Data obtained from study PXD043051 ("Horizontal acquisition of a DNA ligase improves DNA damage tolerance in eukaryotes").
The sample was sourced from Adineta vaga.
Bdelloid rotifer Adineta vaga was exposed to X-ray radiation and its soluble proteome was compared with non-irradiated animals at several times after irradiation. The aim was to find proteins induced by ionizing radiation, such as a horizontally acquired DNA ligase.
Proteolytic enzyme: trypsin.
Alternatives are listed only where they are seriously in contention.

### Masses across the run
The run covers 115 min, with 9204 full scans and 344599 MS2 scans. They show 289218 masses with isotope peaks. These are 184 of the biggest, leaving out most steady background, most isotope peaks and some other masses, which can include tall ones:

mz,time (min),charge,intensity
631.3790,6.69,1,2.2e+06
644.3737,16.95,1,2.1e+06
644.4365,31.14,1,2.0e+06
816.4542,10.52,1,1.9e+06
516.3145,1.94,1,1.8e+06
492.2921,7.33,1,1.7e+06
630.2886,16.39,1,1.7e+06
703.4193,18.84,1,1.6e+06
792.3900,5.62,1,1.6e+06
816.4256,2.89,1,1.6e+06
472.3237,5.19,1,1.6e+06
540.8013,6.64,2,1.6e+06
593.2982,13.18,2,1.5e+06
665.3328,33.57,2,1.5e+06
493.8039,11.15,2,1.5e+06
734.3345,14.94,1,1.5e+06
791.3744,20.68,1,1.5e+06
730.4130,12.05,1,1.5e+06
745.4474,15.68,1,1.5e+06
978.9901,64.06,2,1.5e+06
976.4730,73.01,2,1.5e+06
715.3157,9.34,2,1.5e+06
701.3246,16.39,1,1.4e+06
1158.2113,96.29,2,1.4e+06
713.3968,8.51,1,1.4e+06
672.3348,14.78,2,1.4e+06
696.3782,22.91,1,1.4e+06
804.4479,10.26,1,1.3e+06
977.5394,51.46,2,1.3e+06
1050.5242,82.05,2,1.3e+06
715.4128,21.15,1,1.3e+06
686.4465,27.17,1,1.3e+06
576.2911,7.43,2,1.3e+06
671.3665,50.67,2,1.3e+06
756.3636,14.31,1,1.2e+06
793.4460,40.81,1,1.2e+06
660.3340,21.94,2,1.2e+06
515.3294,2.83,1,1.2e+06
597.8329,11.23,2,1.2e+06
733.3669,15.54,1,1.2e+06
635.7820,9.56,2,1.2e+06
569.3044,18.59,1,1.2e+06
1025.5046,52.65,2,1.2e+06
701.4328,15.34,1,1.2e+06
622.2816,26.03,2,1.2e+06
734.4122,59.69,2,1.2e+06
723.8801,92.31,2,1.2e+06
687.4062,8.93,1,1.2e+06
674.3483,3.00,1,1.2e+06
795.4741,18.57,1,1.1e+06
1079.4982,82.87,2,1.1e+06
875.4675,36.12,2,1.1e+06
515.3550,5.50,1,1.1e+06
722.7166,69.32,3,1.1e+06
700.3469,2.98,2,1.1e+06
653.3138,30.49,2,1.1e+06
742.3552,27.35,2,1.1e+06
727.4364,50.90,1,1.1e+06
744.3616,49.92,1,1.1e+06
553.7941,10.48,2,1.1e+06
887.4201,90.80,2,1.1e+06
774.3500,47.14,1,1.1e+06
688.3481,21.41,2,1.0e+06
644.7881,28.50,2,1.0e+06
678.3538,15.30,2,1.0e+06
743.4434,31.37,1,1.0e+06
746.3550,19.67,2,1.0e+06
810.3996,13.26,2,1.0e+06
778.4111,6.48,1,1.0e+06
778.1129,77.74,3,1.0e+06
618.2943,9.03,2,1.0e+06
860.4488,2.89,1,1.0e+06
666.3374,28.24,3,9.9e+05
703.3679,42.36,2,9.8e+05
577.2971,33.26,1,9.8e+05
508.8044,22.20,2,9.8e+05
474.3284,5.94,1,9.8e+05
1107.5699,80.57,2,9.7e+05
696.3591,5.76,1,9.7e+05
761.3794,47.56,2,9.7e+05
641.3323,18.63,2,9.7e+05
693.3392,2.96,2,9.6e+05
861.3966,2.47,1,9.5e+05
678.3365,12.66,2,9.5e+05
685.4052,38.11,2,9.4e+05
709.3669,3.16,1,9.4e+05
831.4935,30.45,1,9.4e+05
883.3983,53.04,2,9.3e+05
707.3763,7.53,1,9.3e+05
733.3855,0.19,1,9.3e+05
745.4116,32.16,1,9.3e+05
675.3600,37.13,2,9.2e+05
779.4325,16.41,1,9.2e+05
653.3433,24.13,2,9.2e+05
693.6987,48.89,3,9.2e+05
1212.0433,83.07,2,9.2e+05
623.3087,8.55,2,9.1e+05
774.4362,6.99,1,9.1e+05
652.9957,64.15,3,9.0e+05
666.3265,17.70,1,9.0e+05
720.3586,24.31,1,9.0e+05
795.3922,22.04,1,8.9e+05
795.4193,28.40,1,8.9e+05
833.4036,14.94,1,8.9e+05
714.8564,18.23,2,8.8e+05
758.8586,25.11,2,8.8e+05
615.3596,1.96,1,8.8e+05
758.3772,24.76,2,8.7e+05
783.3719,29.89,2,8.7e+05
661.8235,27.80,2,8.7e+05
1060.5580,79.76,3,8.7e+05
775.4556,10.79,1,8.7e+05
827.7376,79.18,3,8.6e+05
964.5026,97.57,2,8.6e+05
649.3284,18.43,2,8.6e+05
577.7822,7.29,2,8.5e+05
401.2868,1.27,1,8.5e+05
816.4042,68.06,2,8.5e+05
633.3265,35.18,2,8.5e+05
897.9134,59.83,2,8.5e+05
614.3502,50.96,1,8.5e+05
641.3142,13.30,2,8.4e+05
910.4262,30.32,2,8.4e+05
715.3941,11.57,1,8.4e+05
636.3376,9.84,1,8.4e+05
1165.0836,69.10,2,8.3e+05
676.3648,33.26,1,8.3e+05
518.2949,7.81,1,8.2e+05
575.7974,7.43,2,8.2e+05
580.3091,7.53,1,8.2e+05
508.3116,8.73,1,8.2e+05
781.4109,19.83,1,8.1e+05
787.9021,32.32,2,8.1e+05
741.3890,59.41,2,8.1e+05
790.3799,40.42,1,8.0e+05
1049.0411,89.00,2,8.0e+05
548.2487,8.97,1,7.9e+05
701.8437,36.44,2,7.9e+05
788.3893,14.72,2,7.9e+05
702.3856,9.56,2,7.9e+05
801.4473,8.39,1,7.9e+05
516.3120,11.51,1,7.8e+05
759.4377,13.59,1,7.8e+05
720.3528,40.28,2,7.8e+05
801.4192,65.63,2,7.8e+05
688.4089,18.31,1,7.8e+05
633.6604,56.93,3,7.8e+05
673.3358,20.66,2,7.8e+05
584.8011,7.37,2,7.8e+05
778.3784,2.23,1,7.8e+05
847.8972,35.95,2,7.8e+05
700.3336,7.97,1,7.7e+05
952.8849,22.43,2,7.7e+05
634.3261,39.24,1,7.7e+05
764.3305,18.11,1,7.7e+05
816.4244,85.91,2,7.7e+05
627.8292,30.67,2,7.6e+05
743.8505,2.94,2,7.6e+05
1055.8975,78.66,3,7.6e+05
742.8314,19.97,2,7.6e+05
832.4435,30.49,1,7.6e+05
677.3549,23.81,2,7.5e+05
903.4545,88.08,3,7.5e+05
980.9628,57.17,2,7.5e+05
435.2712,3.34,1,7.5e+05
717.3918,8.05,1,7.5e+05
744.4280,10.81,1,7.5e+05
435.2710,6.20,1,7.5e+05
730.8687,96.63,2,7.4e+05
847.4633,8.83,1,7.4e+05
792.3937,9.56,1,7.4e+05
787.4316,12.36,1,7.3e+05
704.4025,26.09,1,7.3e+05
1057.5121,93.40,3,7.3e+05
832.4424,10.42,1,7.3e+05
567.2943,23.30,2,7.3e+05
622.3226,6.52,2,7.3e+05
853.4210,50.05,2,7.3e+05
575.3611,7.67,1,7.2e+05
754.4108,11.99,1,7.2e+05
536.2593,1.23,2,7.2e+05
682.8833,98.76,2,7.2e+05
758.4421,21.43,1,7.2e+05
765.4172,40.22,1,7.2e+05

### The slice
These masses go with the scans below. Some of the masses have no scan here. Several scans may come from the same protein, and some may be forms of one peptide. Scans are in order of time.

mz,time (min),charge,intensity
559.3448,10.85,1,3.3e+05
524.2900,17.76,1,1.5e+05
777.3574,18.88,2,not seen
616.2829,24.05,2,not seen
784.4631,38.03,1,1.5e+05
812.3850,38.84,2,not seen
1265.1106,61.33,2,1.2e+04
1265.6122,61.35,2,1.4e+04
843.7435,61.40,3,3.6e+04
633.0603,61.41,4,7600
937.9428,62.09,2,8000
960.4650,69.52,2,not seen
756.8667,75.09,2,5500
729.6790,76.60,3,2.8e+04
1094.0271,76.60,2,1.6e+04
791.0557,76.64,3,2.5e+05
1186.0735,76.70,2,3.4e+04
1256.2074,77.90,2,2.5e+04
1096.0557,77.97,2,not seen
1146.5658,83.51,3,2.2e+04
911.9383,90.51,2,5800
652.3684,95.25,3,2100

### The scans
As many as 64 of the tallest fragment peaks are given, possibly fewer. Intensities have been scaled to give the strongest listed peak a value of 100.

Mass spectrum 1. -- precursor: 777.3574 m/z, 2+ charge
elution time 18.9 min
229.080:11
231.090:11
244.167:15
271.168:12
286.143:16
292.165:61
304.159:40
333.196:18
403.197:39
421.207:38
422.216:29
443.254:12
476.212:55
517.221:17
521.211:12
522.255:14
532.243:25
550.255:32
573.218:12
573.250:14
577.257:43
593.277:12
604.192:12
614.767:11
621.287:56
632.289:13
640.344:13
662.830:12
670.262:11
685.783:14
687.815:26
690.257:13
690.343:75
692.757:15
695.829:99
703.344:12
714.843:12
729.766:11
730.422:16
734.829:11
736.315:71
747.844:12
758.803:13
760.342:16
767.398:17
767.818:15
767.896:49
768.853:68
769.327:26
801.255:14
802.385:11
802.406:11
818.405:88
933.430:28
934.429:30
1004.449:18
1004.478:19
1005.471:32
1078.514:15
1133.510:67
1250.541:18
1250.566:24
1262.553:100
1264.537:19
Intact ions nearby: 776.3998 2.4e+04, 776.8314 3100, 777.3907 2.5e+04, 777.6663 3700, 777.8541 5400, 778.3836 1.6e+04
Ions assigned:
- 292.165: b_2
- 304.159: y_2
- 403.197: b_3-H2O
- 421.207: b_3
- 476.212: y_4
- 522.255: a_4
- 532.243: b_4-H2O
- 550.255: b_4
- 577.257: y_5
- 621.287: b_5
- 690.343: y_6
- 695.829: y_12 2+
- 736.315: b_6
- 768.853: precursor-NH3 2+
- 818.405: y_7
- 933.430: y_8
- 934.429: y_8 M+1
- 1004.478: y_9
- 1078.514: b_9
- 1133.510: y_10
- 1250.566: b_11
- 1262.553: y_11
Likeliest peptide: YKEEADQLTGDER (confidence 0.99)

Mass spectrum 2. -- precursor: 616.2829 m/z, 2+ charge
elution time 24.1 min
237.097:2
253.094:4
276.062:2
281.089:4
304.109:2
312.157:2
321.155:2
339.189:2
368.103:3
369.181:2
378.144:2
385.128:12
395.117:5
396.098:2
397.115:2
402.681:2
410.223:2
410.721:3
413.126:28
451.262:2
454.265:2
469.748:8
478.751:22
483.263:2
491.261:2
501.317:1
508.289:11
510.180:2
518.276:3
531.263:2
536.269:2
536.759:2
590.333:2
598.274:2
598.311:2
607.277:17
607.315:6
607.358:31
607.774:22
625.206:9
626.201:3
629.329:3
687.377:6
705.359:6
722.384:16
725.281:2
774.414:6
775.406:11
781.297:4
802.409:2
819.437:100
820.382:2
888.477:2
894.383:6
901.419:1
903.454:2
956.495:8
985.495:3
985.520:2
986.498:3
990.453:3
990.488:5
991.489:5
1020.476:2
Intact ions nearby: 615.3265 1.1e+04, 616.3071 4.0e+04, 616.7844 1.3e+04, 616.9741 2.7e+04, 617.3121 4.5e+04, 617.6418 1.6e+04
Ions assigned:
- 253.094: internal DH
- 276.062: b_2
- 312.157: internal PDV
- 369.181: internal PDVG
- 385.128: a_3
- 395.117: b_3-H2O
- 410.223: y_7 2+
- 413.126: b_3
- 451.262: y_3
- 469.748: y_8-H2O 2+
- 478.751: y_8 2+
- 491.261: y_4-NH3
- 508.289: y_4
- 510.180: b_4
- 536.269: y_9 2+
- 590.333: y_5-NH3
- 607.277: precursor-H2O 2+
- 607.358: y_5
- 607.774: precursor-NH3 2+
- 625.206: b_5
- 705.359: y_6-NH3
- 722.384: y_6
- 781.297: b_7
- 802.409: y_7-NH3
- 819.437: y_7
- 956.495: y_8
Likeliest peptide: C[+57.0215]DHPDVGVYR[+14.0157] (confidence 0.30)

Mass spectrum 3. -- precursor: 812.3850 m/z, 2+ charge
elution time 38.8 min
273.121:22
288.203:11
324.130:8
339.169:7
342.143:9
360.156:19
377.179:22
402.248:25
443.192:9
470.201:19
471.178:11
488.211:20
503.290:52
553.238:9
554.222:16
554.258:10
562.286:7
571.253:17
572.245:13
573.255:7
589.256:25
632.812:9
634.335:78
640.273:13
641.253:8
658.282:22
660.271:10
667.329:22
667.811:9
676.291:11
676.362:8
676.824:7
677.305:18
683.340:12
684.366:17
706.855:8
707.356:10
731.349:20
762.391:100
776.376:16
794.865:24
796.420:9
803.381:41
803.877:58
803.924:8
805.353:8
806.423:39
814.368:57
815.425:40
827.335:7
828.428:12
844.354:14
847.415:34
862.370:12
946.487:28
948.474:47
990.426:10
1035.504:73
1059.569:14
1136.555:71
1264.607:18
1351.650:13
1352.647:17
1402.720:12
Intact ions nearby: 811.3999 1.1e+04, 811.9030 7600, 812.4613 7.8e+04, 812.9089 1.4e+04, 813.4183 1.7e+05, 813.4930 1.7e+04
Ions assigned:
- 273.121: b_3
- 288.203: y_2
- 342.143: b_4-H2O
- 360.156: b_4
- 402.248: y_3
- 470.201: b_5-H2O
- 471.178: b_5-NH3
- 488.211: b_5
- 503.290: y_4
- 571.253: b_6-H2O
- 589.256: b_6
- 632.812: y_10 2+
- 634.335: y_5
- 658.282: b_7-H2O
- 667.329: y_11-H2O 2+
- 667.811: y_11-NH3 2+
- 676.291: b_7
- 731.349: y_12-H2O 2+
- 762.391: y_6
- 803.381: precursor-H2O 2+
- 803.877: precursor-NH3 2+
- 844.354: b_8-H2O
- 862.370: b_8
- 948.474: y_7
- 990.426: b_9
- 1035.504: y_8
- 1136.555: y_9
- 1264.607: y_10
- 1351.650: y_11
- 1352.647: y_11 M+1
Likeliest peptide: SGQSQTSWQMTNLR (confidence 0.99)

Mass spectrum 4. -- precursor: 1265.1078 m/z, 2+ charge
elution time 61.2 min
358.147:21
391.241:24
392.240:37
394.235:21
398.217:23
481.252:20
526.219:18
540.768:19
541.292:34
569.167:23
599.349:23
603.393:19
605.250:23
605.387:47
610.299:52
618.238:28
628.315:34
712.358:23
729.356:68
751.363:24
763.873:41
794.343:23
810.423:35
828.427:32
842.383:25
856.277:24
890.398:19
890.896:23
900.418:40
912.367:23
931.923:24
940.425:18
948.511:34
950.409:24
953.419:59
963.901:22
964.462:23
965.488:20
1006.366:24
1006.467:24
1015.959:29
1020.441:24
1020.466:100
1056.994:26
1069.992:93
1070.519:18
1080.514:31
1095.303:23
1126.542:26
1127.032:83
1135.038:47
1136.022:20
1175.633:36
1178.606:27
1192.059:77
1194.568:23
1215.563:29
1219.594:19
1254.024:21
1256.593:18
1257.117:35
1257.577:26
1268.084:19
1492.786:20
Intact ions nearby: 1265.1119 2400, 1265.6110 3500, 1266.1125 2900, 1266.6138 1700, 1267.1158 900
Ions assigned:
- 391.241: y_3
- 398.217: b_3
- 481.252: b_4-H2O
- 603.393: y_5
- 610.299: b_5-H2O
- 628.315: b_5
- 729.356: b_6
- 810.423: b_7-H2O
- 828.427: b_7
- 890.398: b_16-H2O 2+
- 890.896: b_16-NH3 2+
- 948.511: y_8
- 965.488: b_8
- 1020.466: b_18 2+
- 1069.992: b_19 2+
- 1080.514: b_9
- 1126.542: b_20 2+
- 1135.038: y_20 2+
- 1175.633: y_10
- 1192.059: b_21 2+
- 1256.593: precursor-NH3 2+
Likeliest peptide: IFHTETVHDC[+57.0215]GGNITDELVIMK (confidence 0.99)

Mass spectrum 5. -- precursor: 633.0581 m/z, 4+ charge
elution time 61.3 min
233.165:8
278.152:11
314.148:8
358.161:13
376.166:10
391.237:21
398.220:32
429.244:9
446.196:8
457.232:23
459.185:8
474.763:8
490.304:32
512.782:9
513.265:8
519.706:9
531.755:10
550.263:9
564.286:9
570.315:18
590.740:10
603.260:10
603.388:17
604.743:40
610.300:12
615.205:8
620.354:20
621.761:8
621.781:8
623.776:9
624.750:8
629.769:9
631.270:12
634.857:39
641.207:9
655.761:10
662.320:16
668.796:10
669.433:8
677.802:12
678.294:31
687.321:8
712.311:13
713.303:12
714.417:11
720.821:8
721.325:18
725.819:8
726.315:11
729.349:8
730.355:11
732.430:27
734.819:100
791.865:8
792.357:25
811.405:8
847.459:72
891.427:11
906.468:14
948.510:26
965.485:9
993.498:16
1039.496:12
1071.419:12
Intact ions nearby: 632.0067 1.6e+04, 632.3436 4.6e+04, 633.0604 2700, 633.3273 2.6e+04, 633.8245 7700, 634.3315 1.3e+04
Same neutral mass as scan 4, in a different charge state and at about the same time. The peaks in common include scan 4's b_3, b_6, b_8, y_3, y_5 and y_8.
Ions assigned:
- 233.165: a_2
- 278.152: y_2
- 358.161: internal DEL
- 391.237: y_3
- 398.220: b_3
- 457.232: internal DELV
- 474.763: y_8 2+
- 490.304: y_4
- 531.755: b_9-H2O 2+
- 603.388: y_5
- 610.300: b_5-H2O
- 668.796: b_12-H2O 2+
- 677.802: b_12 2+
- 714.417: y_6-H2O
- 725.819: b_13-H2O 2+
- 726.315: b_13-NH3 2+
- 729.349: b_6
- 732.430: y_6
- 734.819: b_13 2+
- 847.459: y_7
- 948.510: y_8
- 965.485: b_8
Likeliest peptide: IFHTETVHDC[+57.0215]GGNITDELVIMK (confidence 0.99)

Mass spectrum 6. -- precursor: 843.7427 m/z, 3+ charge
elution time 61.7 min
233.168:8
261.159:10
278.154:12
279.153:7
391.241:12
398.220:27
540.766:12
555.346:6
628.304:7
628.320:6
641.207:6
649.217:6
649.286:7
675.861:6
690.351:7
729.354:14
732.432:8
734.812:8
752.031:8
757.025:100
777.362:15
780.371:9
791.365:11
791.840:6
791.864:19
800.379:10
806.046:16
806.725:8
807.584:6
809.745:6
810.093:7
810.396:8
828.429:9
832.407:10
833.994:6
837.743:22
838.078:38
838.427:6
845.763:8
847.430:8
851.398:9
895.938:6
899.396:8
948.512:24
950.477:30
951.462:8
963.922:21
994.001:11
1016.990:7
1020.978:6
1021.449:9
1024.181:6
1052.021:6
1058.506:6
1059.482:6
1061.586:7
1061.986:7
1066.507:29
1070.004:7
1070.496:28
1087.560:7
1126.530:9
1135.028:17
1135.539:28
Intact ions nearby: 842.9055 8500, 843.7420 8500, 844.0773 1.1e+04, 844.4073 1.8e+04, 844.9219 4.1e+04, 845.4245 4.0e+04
Same neutral mass as scan 5, in a different charge state and at about the same time. Recurring here: scan 5's b_3, b_6, b_13 2+, y_2, y_3, y_6 and y_8.
Ions assigned:
- 233.168: a_2
- 261.159: b_2
- 278.154: y_2
- 391.241: y_3
- 398.220: b_3
- 540.766: b_9 2+
- 628.304: b_5
- 649.286: b_11 2+
- 729.354: b_6
- 732.432: y_6
- 734.812: b_13 2+
- 757.025: y_20 3+
- 791.365: b_14 2+
- 791.864: b_14 2+ M+1
- 806.046: y_21 3+
- 828.429: b_7
- 837.743: precursor-H2O 3+
- 838.078: precursor-NH3 3+
- 851.398: y_15 2+
- 899.396: b_16 2+
- 948.512: y_8
- 951.462: y_17 2+
- 963.922: b_17 2+
- 1061.586: y_9
- 1066.507: y_19 2+
- 1070.004: b_19 2+
- 1126.530: b_20 2+
- 1135.028: y_20 2+
- 1135.539: y_20 2+ M+1
Likeliest peptide: IFHTETVHDC[+57.0215]GGNITDELVIMK (confidence 0.99)

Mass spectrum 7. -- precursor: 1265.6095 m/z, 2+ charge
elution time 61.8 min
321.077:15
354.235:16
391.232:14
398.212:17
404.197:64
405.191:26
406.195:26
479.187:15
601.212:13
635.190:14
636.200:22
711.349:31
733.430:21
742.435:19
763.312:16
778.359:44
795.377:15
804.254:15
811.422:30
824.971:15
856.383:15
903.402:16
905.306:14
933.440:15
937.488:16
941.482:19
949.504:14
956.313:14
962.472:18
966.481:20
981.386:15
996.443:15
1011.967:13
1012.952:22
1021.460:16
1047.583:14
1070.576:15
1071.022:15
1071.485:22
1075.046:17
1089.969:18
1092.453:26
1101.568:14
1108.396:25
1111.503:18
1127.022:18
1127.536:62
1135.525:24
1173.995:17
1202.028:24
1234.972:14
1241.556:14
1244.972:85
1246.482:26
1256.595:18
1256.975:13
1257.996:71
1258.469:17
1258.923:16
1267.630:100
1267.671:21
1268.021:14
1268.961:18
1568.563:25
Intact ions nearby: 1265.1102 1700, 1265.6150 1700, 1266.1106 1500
Ions assigned: none
Likeliest peptide: no confident match

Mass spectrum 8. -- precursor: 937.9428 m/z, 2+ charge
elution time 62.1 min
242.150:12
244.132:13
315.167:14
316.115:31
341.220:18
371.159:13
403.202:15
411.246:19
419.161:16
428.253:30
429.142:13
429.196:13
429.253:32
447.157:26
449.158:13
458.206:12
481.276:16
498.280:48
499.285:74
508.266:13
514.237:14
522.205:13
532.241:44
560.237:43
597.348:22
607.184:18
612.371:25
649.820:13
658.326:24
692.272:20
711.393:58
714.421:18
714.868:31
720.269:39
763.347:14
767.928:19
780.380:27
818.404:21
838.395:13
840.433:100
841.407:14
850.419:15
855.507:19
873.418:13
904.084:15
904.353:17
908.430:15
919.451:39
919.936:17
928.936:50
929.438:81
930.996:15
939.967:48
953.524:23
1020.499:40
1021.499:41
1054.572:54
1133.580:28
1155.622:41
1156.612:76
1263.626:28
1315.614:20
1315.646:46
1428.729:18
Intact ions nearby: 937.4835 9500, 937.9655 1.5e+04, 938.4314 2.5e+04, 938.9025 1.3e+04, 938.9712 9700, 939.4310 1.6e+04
Ions assigned:
- 316.115: b_3
- 411.246: y_3
- 419.161: a_4
- 429.142: b_4-H2O
- 447.157: b_4
- 498.280: y_4
- 532.241: a_5
- 560.237: b_5
- 597.348: y_5
- 649.820: y_11-NH3 2+
- 658.326: y_11 2+
- 692.272: a_6
- 711.393: y_6
- 714.868: y_12 2+
- 720.269: b_6
- 780.380: y_13 2+
- 840.433: y_7
- 873.418: y_15 2+
- 904.353: b_8-H2O
- 928.936: precursor-H2O 2+
- 929.438: precursor-NH3 2+
- 953.524: y_8
- 1054.572: y_9
- 1155.622: y_10
- 1315.646: y_11
- 1428.729: y_12
Likeliest peptide: EADMLC[+57.0215]TTIENVSHVR (confidence 0.99)

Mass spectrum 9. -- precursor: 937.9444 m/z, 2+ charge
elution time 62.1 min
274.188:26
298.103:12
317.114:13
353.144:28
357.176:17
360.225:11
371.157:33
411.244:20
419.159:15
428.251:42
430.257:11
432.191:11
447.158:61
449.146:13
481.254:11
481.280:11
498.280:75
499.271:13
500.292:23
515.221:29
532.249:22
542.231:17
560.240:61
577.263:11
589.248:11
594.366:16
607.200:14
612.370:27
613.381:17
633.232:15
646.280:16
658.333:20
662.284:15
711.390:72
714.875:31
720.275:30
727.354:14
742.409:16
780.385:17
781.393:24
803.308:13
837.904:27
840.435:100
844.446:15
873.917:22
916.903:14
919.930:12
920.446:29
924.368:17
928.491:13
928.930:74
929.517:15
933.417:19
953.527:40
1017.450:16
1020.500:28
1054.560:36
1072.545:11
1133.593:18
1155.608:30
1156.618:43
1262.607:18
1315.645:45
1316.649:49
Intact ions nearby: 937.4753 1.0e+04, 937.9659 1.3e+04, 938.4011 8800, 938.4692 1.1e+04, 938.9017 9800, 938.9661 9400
Same precursor as scan 8 and at about the same time. The peaks in common include that scan's y_7, y_8, y_9, y_10, y_11, y_11 2+, y_12 2+ and y_13 2+.
Ions assigned:
- 274.188: y_2
- 298.103: b_3-H2O
- 357.176: internal IEN
- 411.244: y_3
- 419.159: a_4
- 447.158: b_4
- 481.254: y_4-NH3
- 498.280: y_4
- 532.249: a_5
- 542.231: b_5-H2O
- 560.240: b_5
- 658.333: y_11 2+
- 711.390: y_6
- 714.875: y_12 2+
- 720.275: b_6
- 780.385: y_13 2+
- 803.308: b_7-H2O
- 837.904: y_14 2+
- 840.435: y_7
- 928.930: precursor-H2O 2+
- 953.527: y_8
- 1017.450: b_9-H2O
- 1054.560: y_9
- 1155.608: y_10
- 1315.645: y_11
- 1316.649: y_11 M+1
Likeliest peptide: EADMLC[+57.0215]TTIENVSHVR (confidence 0.99)

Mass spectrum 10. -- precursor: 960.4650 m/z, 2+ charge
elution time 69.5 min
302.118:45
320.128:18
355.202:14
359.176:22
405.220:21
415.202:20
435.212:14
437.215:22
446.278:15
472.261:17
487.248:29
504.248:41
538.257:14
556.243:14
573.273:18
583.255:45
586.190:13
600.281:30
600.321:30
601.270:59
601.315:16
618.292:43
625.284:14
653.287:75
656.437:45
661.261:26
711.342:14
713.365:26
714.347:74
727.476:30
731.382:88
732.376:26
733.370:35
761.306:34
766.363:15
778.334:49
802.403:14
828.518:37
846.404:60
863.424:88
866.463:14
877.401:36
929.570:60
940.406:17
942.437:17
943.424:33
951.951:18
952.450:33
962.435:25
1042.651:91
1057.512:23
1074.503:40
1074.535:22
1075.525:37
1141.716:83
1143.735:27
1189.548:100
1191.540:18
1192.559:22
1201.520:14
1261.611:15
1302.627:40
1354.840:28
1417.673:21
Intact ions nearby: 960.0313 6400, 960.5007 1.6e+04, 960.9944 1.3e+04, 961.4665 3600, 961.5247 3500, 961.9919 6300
Ions assigned: none
Likeliest peptide: no confident match

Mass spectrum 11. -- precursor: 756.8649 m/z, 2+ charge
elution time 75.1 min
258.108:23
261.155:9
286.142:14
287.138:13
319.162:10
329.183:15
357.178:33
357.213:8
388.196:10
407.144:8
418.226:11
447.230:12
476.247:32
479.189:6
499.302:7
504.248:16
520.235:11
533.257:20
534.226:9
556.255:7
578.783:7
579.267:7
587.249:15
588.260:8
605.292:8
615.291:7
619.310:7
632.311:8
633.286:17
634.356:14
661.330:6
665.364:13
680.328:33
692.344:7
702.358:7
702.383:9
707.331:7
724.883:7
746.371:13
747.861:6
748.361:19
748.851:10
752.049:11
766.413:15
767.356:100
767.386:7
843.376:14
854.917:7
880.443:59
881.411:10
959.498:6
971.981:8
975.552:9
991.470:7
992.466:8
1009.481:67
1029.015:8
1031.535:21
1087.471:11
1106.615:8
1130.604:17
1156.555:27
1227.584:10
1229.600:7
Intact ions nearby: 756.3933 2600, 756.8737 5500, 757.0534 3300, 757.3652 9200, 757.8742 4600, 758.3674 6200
Ions assigned:
- 258.108: internal GEA
- 286.142: b_3
- 319.162: y_3
- 329.183: a_4
- 357.178: b_4
- 418.226: y_4
- 504.248: b_5
- 533.257: y_5
- 578.783: y_10 2+
- 605.292: y_11-H2O 2+
- 633.286: b_6
- 680.328: y_6
- 707.331: y_13 2+
- 746.371: b_7
- 747.861: precursor-H2O 2+
- 748.361: precursor-NH3 2+
- 767.356: y_7
- 880.443: y_8
- 991.470: y_9-H2O
- 992.466: y_9-NH3
- 1009.481: y_9
- 1156.555: y_10
- 1227.584: y_11
Likeliest peptide: VGEAFEISFDVDGK (confidence 0.99)

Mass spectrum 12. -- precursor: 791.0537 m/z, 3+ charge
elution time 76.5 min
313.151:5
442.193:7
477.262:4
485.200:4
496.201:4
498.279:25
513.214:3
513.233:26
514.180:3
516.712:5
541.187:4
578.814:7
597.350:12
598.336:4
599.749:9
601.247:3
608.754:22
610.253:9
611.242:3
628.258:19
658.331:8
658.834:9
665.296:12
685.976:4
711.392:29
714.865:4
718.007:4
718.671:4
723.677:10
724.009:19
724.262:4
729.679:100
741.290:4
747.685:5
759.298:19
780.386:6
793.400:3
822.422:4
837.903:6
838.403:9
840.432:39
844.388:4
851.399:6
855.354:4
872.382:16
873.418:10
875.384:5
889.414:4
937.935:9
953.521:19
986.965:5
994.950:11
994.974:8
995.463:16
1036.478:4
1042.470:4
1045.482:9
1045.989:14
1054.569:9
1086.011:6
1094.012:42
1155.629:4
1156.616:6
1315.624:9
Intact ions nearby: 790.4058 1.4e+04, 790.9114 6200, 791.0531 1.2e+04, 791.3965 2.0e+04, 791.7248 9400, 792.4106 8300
Compared with scan 9, this peptide measures about 496.27 Da heavier. Recurring here: scan 9's y_8, y_9, y_10, y_11, y_11 2+, y_12 2+, y_13 2+ and y_14 2+.
Ions assigned:
- 313.151: internal PTN
- 442.193: internal PTNE
- 477.262: y_8 2+
- 498.279: y_4
- 513.233: internal PTNEA
- 597.350: y_5
- 628.258: internal PTNEAD
- 658.331: y_11 2+
- 658.834: y_11 2+ M+1
- 711.392: y_6
- 714.865: y_12 2+
- 729.679: y_19 3+
- 780.386: y_13 2+
- 822.422: y_7-H2O
- 837.903: y_14 2+
- 838.403: y_14 2+ M+1
- 840.432: y_7
- 873.418: y_15 2+
- 937.935: y_16 2+
- 953.521: y_8
- 994.950: y_17 2+
- 1036.478: y_18-H2O 2+
- 1045.482: y_18 2+
- 1045.989: y_18 2+ M+1
- 1054.569: y_9
- 1094.012: y_19 2+
- 1155.629: y_10
- 1315.624: y_11
Likeliest peptide: AIPTNEADMLC[+57.0215]TTIENVSHVR (confidence 0.99)

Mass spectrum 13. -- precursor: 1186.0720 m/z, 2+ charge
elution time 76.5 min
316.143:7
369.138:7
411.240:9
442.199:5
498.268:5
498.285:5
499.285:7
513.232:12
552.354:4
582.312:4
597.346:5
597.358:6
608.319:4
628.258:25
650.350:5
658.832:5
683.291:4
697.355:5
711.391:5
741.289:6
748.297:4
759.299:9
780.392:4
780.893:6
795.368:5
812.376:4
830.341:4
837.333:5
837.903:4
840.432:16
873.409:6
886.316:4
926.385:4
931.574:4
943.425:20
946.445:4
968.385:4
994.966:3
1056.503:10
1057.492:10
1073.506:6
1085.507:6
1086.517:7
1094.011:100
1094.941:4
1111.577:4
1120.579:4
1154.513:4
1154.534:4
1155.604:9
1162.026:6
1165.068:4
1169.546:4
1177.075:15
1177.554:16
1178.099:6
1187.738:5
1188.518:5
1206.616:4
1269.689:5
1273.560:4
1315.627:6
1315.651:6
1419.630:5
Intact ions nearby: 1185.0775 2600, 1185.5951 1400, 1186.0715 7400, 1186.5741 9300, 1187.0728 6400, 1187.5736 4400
The same neutral mass as scan 12, at another charge and at about the same time. Recurring here: that scan's y_7, y_10, y_11, y_13 2+, y_14 2+, y_15 2+, y_17 2+ and y_19 2+.
Ions assigned:
- 411.240: y_3
- 498.285: y_4
- 513.232: internal PTNEA
- 597.346: y_5
- 628.258: internal PTNEAD
- 697.355: b_7
- 711.391: y_6
- 780.392: y_13 2+
- 780.893: y_13 2+ M+1
- 795.368: b_8-NH3
- 812.376: b_8
- 837.903: y_14 2+
- 840.432: y_7
- 873.409: y_15 2+
- 926.385: b_9-NH3
- 943.425: b_9
- 994.966: y_17 2+
- 1056.503: b_10
- 1085.507: y_19-NH3 2+
- 1094.011: y_19 2+
- 1155.604: y_10
- 1177.075: precursor-H2O 2+
- 1177.554: precursor-NH3 2+
- 1315.651: y_11
Likeliest peptide: AIPTNEADMLC[+57.0215]TTIENVSHVR (confidence 0.99)

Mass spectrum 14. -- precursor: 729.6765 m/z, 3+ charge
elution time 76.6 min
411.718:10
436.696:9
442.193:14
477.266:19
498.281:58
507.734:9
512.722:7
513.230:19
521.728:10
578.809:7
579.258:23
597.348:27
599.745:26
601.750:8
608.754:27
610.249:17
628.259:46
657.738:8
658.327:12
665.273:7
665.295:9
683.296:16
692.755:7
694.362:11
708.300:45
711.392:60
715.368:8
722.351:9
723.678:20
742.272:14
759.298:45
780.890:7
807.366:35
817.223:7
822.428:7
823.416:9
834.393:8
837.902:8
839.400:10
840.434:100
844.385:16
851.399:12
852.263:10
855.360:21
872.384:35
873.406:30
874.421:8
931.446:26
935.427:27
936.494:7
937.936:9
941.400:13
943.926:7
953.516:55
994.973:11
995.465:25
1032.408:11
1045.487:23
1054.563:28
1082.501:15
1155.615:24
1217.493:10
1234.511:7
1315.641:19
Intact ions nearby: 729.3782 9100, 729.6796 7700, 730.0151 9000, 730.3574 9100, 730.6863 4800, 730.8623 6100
Compared with scan 13, the neutral mass is about 184.12 Da lighter. The peaks in common include that scan's y_4, y_5, y_6, y_7, y_10, y_11, y_14 2+ and y_17 2+. Shifted by that mass: scan 13's b_7 to 513.230 (b_5 here), b_8 to 628.259 (b_6 here), b_9 to 759.298 (b_7 here), b_10 to 872.384 (b_8 here).
Ions assigned:
- 411.718: y_7-H2O 2+
- 442.193: b_4
- 477.266: y_8 2+
- 498.281: y_4
- 513.230: b_5
- 597.348: y_5
- 610.249: b_6-H2O
- 628.259: b_6
- 658.327: y_11 2+
- 694.362: y_6-NH3
- 711.392: y_6
- 723.678: precursor-H2O 3+
- 742.272: b_7-NH3
- 759.298: b_7
- 822.428: y_7-H2O
- 823.416: y_7-NH3
- 837.902: y_14 2+
- 840.434: y_7
- 844.385: a_8
- 855.360: b_8-NH3
- 872.384: b_8
- 936.494: y_8-NH3
- 937.936: y_16 2+
- 953.516: y_8
- 994.973: y_17 2+
- 1032.408: b_9
- 1045.487: y_18 2+
- 1054.563: y_9
- 1155.615: y_10
- 1217.493: b_11-NH3
- 1234.511: b_11
- 1315.641: y_11
Likeliest peptide: PTNEADMLC[+57.0215]TTIENVSHVR (confidence 0.99)

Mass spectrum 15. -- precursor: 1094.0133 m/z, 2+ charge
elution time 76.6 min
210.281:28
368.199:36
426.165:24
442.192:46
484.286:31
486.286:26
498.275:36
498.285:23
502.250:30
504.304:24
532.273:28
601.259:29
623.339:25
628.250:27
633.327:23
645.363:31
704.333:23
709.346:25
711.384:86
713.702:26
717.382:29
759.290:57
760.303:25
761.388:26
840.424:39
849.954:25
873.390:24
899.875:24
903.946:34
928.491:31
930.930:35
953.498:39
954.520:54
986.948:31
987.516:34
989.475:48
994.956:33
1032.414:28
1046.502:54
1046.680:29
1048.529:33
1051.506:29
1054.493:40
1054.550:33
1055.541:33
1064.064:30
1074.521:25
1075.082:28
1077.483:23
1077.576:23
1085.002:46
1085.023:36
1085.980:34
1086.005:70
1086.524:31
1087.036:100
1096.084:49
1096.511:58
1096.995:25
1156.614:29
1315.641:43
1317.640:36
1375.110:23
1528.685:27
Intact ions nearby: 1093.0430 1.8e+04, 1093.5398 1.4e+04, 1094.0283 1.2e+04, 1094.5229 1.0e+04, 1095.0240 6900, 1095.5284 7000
Same neutral mass as scan 14, in a different charge state and at about the same time. Recurring here: scan 14's b_9, y_4, y_6, y_7, y_8, y_9, y_11 and y_17 2+.
Ions assigned:
- 442.192: b_4
- 498.275: y_4
- 628.250: b_6
- 711.384: y_6
- 759.290: b_7
- 840.424: y_7
- 953.498: y_8
- 994.956: y_17 2+
- 1032.414: b_9
- 1054.550: y_9
- 1085.002: precursor-H2O 2+
- 1315.641: y_11
Likeliest peptide: PTNEADMLC[+57.0215]TTIENVSHVR (confidence 0.99)

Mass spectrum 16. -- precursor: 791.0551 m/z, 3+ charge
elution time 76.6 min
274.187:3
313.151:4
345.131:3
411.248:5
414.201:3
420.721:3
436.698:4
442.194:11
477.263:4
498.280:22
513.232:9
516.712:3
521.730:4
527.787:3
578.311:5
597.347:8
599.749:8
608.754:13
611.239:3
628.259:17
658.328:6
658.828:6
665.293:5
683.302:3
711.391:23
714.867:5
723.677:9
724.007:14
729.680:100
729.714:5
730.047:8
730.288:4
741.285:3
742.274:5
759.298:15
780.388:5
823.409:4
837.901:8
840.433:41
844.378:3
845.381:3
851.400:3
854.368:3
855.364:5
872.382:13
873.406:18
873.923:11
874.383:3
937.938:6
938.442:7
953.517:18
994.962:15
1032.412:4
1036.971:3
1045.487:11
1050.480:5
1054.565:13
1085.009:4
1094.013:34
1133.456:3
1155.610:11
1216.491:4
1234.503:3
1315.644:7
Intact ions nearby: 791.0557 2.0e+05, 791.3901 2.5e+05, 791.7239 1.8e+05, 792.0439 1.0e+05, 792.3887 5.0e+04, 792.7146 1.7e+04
Same precursor as scan 12 and at about the same time. The peaks in common include that scan's y_12 2+, y_13 2+, y_14 2+, y_16 2+, y_17 2+, y_18 2+, y_19 2+ and y_19 3+.
Ions assigned:
- 274.187: y_2
- 313.151: internal PTN
- 411.248: y_3
- 420.721: y_7 2+
- 442.194: internal PTNE
- 477.263: y_8 2+
- 498.280: y_4
- 513.232: internal PTNEA
- 527.787: y_9 2+
- 578.311: y_10 2+
- 597.347: y_5
- 628.259: internal PTNEAD
- 658.328: y_11 2+
- 658.828: y_11 2+ M+1
- 711.391: y_6
- 714.867: y_12 2+
- 729.680: y_19 3+
- 780.388: y_13 2+
- 823.409: y_7-NH3
- 837.901: y_14 2+
- 840.433: y_7
- 937.938: y_16 2+
- 938.442: y_16 2+ M+1
- 953.517: y_8
- 994.962: y_17 2+
- 1036.971: y_18-NH3 2+
- 1045.487: y_18 2+
- 1054.565: y_9
- 1085.009: y_19-H2O 2+
- 1094.013: y_19 2+
- 1155.610: y_10
- 1315.644: y_11
Likeliest peptide: AIPTNEADMLC[+57.0215]TTIENVSHVR (confidence 0.99)

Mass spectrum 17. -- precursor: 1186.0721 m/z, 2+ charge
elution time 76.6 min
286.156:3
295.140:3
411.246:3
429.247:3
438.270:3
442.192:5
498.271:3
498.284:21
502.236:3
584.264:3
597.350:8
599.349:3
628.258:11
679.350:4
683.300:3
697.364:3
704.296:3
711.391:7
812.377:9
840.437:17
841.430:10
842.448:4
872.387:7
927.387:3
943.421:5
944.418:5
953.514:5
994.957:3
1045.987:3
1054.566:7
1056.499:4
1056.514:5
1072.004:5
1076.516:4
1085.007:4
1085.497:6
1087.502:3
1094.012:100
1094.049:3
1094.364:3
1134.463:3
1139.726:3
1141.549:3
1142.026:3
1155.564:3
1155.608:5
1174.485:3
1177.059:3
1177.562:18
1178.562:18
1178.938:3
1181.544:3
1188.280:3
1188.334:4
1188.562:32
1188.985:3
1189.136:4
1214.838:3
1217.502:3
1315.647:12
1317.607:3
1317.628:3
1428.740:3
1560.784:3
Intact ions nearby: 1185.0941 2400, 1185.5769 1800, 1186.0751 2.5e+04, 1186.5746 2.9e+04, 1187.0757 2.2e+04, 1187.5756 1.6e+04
The same precursor as scan 13 and at about the same time. Recurring here: that scan's y_4, y_5, y_6, y_7, y_10, y_11, y_17 2+ and y_19 2+.
Ions assigned:
- 411.246: y_3
- 442.192: internal PTNE
- 498.284: y_4
- 597.350: y_5
- 628.258: internal PTNEAD
- 679.350: b_7-H2O
- 697.364: b_7
- 711.391: y_6
- 812.377: b_8
- 840.437: y_7
- 943.421: b_9
- 944.418: b_9 M+1
- 953.514: y_8
- 994.957: y_17 2+
- 1054.566: y_9
- 1056.499: b_10
- 1085.007: y_19-H2O 2+
- 1085.497: y_19-NH3 2+
- 1094.012: y_19 2+
- 1141.549: y_20-H2O 2+
- 1142.026: y_20-NH3 2+
- 1155.608: y_10
- 1177.059: precursor-H2O 2+
- 1177.562: precursor-NH3 2+
- 1315.647: y_11
- 1317.607: b_12
- 1428.740: y_12
Likeliest peptide: AIPTNEADMLC[+57.0215]TTIENVSHVR (confidence 0.99)

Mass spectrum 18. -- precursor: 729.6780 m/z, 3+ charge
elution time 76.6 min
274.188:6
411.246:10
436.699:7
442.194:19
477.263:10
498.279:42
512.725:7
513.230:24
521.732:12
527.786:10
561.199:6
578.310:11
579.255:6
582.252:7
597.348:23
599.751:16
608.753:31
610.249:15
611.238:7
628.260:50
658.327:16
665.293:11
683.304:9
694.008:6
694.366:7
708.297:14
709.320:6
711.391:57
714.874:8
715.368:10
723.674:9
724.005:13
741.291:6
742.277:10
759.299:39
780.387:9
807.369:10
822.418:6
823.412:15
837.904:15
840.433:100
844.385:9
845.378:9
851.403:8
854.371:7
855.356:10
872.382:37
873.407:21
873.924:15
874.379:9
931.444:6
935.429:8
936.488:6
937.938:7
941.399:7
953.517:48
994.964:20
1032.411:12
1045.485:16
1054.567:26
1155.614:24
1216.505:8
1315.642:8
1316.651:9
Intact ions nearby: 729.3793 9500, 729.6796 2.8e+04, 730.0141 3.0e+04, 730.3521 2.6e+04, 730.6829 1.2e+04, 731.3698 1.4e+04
Same neutral mass as scan 15, at another charge and at about the same time. Recurring here: that scan's b_9, y_4, y_6, y_7, y_8, y_9, y_11 and y_17 2+.
Ions assigned:
- 274.188: y_2
- 411.246: y_3
- 442.194: b_4
- 477.263: y_8 2+
- 498.279: y_4
- 513.230: b_5
- 527.786: y_9 2+
- 578.310: y_10 2+
- 597.348: y_5
- 610.249: b_6-H2O
- 611.238: b_6-NH3
- 628.260: b_6
- 658.327: y_11 2+
- 694.366: y_6-NH3
- 711.391: y_6
- 714.874: y_12 2+
- 723.674: precursor-H2O 3+
- 724.005: precursor-NH3 3+
- 741.291: b_7-H2O
- 742.277: b_7-NH3
- 759.299: b_7
- 780.387: y_13 2+
- 822.418: y_7-H2O
- 823.412: y_7-NH3
- 837.904: y_14 2+
- 840.433: y_7
- 844.385: a_8
- 854.371: b_8-H2O
- 855.356: b_8-NH3
- 872.382: b_8
- 936.488: y_8-NH3
- 937.938: y_16 2+
- 953.517: y_8
- 994.964: y_17 2+
- 1032.411: b_9
- 1045.485: y_18 2+
- 1054.567: y_9
- 1155.614: y_10
- 1216.505: b_11-H2O
- 1315.642: y_11
- 1316.651: y_11 M+1
Likeliest peptide: PTNEADMLC[+57.0215]TTIENVSHVR (confidence 0.99)

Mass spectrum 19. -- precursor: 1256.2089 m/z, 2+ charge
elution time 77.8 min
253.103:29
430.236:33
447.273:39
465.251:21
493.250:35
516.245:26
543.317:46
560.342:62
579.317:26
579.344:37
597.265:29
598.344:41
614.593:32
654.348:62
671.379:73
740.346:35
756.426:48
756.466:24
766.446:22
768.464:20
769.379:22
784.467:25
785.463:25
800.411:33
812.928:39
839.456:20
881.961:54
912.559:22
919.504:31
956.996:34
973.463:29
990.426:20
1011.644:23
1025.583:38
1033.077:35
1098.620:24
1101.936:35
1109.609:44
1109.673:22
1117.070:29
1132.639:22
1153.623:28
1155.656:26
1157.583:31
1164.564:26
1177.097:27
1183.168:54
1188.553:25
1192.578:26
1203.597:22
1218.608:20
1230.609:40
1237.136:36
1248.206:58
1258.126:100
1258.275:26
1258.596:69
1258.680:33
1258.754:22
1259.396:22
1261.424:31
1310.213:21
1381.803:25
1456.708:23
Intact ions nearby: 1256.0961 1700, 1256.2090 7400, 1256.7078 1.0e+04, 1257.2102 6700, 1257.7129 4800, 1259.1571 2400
Ions assigned:
- 430.236: b_4
- 543.317: b_5
- 560.342: y_5
- 654.348: b_7-NH3
- 671.379: b_7
- 756.466: a_8
- 766.446: b_8-H2O
- 784.467: b_8
- 912.559: b_9
- 1157.583: y_11-NH3
Likeliest peptide: TTLNIAGIKPILTN[+0.9840]DLEAALQATK with an M+1 precursor (confidence 0.45)

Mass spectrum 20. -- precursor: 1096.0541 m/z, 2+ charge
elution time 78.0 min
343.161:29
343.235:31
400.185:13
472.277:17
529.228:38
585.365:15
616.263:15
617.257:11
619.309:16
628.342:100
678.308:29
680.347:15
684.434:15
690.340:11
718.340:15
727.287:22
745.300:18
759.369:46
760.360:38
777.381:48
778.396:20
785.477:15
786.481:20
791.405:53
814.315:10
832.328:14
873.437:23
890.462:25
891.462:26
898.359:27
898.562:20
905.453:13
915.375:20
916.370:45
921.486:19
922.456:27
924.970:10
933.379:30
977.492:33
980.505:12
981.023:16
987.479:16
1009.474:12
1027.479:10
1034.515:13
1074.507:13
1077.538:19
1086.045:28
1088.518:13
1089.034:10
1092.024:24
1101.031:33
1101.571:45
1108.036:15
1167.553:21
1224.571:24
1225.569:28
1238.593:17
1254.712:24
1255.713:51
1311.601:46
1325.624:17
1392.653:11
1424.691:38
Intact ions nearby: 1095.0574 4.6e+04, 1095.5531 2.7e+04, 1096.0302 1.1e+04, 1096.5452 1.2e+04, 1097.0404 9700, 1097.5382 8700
Ions assigned:
- 343.161: b_3
- 343.235: y_3
- 400.185: b_4
- 472.277: y_4
- 529.228: b_5
- 585.365: y_5
- 616.263: b_6
- 684.434: y_6
- 727.287: b_7-H2O
- 745.300: b_7
- 778.396: y_14-H2O 2+
- 785.477: y_7
- 786.481: y_7 M+1
- 814.315: b_8-H2O
- 832.328: b_8
- 898.562: y_8
- 915.375: b_9-H2O
- 916.370: b_9-H2O M+1
- 933.379: b_9
- 980.505: y_18 2+
- 1086.045: precursor-H2O 2+
Likeliest peptide: NDLGESESTPC[+57.0215]TLTVLEPVK with an M+2 precursor (confidence 0.90)

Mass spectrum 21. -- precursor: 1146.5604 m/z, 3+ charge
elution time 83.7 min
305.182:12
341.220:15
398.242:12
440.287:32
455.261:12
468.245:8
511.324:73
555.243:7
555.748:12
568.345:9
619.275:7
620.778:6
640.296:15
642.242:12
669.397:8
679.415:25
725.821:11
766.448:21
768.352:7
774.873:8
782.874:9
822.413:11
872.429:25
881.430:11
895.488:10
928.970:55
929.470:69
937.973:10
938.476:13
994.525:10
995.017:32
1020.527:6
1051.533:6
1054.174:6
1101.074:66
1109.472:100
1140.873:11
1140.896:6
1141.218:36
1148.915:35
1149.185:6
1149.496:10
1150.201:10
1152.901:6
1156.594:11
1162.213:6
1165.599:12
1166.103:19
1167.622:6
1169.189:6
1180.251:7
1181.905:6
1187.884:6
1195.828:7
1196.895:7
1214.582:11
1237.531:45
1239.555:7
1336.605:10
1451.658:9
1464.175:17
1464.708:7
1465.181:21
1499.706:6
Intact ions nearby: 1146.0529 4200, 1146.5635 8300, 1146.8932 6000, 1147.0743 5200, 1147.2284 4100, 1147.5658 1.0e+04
Ions assigned:
- 305.182: y_3
- 341.220: b_3
- 440.287: internal ILNV
- 455.261: internal LNVQ
- 468.245: y_4
- 555.243: y_10 2+
- 619.275: y_11 2+
- 640.296: y_6
- 725.821: y_13 2+
- 768.352: y_7
- 1109.472: y_10
- 1140.873: precursor-NH3 3+
- 1237.531: y_11
- 1336.605: y_12
Likeliest peptide: IQVSGPTGEGEDTYIITILNVQPEDQGDYSAK (confidence 0.90)

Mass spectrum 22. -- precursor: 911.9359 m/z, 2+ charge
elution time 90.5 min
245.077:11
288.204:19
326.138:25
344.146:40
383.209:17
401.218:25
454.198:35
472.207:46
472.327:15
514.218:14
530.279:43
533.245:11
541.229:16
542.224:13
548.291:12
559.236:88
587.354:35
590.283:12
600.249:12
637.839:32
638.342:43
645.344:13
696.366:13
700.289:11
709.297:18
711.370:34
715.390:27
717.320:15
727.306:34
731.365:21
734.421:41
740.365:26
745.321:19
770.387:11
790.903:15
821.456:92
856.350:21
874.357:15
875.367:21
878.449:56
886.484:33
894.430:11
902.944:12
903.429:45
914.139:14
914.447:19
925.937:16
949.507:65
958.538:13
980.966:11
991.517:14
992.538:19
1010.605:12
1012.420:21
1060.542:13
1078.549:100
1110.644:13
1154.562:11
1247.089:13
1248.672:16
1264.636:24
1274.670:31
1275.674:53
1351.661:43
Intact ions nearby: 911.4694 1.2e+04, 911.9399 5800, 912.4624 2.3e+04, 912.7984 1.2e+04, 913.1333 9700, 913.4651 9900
Ions assigned:
- 245.077: b_2
- 288.204: y_2
- 326.138: b_3-H2O
- 344.146: b_3
- 454.198: b_4-H2O
- 472.207: b_4
- 472.327: y_4
- 541.229: b_5-H2O
- 559.236: b_5
- 587.354: y_5
- 717.320: a_6
- 727.306: b_6-H2O
- 731.365: y_12-H2O 2+
- 734.421: y_6
- 740.365: y_12 2+
- 745.321: b_6
- 821.456: y_7
- 856.350: b_7-H2O
- 874.357: b_7
- 902.944: precursor-H2O 2+
- 903.429: precursor-NH3 2+
- 949.507: y_8
- 1060.542: y_9-H2O
- 1078.549: y_9
- 1264.636: y_10
- 1351.661: y_11
Likeliest peptide: EDVQSWEQSFDALLR (confidence 0.99)
Probably co-isolated: LWTFPWIYQNNLAR (2+, m/z 911.48): b_3 401.218, b_4 548.291, b_5 645.344, y_6 715.390, y_7 878.449, y_10 1274.670

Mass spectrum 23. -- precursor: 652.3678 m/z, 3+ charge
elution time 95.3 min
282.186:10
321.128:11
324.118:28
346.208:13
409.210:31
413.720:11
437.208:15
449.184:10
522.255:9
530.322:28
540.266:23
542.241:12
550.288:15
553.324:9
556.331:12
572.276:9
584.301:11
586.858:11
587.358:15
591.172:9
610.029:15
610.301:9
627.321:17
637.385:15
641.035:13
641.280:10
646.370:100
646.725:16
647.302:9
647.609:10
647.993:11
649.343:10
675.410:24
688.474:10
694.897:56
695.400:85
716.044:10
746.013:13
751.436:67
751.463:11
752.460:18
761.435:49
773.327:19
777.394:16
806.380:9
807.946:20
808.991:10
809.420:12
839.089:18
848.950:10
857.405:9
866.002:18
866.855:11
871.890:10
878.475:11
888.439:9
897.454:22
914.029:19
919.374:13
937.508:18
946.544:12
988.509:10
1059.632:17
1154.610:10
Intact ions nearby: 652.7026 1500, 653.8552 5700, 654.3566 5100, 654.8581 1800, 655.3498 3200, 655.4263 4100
Ions assigned:
- 324.118: b_3-NH3
- 437.208: b_4-NH3
- 530.322: y_8 2+
- 550.288: b_5-NH3
- 586.858: y_9 2+
- 587.358: y_9 2+ M+1
- 637.385: y_10 2+
- 646.370: precursor-H2O 3+
- 694.897: y_11 2+
- 695.400: y_11 2+ M+1
- 751.436: y_12 2+
- 761.435: y_6
- 878.475: b_8-H2O
- 914.029: y_15 2+
- 946.544: y_7
- 1059.632: y_8
Likeliest peptide: QPDLIDTILK[+57.0215]SC[+57.0215]LLLR (confidence 0.90)

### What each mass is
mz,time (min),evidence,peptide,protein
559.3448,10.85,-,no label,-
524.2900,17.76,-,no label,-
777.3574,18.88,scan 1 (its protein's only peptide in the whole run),YKEEADQLTGDER,Uncharacterized protein (A0A815B9M1) (rests on one peptide)
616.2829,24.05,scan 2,C[+57.0215]DHPDVGVYR[+14.0157] (only a guess),"Ig-like domain-containing protein (A0A818ZP08), if the peptide is right"
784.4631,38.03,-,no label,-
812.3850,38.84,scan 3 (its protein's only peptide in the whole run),SGQSQTSWQMTNLR,Purple acid phosphatase (A0A815EHJ3) (rests on one peptide)
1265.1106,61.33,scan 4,IFHTETVHDC[+57.0215]GGNITDELVIMK,a variant or close relative of DNA helicase (A0A813Y9P7)
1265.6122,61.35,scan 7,no label,-
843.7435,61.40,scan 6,IFHTETVHDC[+57.0215]GGNITDELVIMK,a variant or close relative of DNA helicase (A0A813Y9P7)
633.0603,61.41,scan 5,IFHTETVHDC[+57.0215]GGNITDELVIMK,a variant or close relative of DNA helicase (A0A813Y9P7)
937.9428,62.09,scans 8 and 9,EADMLC[+57.0215]TTIENVSHVR,DNA helicase (A0A813Y9P7)
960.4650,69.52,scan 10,no label,-
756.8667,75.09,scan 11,VGEAFEISFDVDGK,Ig-like domain-containing protein (A0A818ZP08)
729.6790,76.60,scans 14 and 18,PTNEADMLC[+57.0215]TTIENVSHVR,DNA helicase (A0A813Y9P7)
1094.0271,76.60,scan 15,PTNEADMLC[+57.0215]TTIENVSHVR,DNA helicase (A0A813Y9P7)
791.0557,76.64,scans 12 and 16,AIPTNEADMLC[+57.0215]TTIENVSHVR,DNA helicase (A0A813Y9P7)
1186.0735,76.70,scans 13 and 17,AIPTNEADMLC[+57.0215]TTIENVSHVR,DNA helicase (A0A813Y9P7)
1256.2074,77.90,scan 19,TTLNIAGIKPILTN[+0.9840]DLEAALQATK with an M+1 precursor (only a guess),"Ig-like domain-containing protein (A0A818ZP08), if the peptide is right"
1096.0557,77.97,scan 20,NDLGESESTPC[+57.0215]TLTVLEPVK with an M+2 precursor,Ig-like domain-containing protein (A0A818ZP08)
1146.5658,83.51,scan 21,IQVSGPTGEGEDTYIITILNVQPEDQGDYSAK,Ig-like domain-containing protein (A0A818ZP08)
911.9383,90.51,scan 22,EDVQSWEQSFDALLR,RGS domain-containing protein (A0A814DC94)
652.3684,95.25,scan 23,QPDLIDTILK[+57.0215]SC[+57.0215]LLLR,a variant or close relative of DNA helicase (A0A813Y9P7)

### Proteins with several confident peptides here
- Scans 4, 5, 6, 8, 9, 12, 13, 14, 15, 16, 17, 18 and 23: 5 peptides of DNA helicase (QVE165_LOCUS8420, A0A813Y9P7, Adineta steineri) or of its close relatives.
- Scans 11, 20 and 21: 3 peptides of Ig-like domain-containing protein (OXD698_LOCUS16623, A0A818ZP08, Adineta steineri). These scans cover residues 6942-6961, 6976-6989 and 7307-7338 of its 8345 residues. Scans 2 and 19 may belong here too.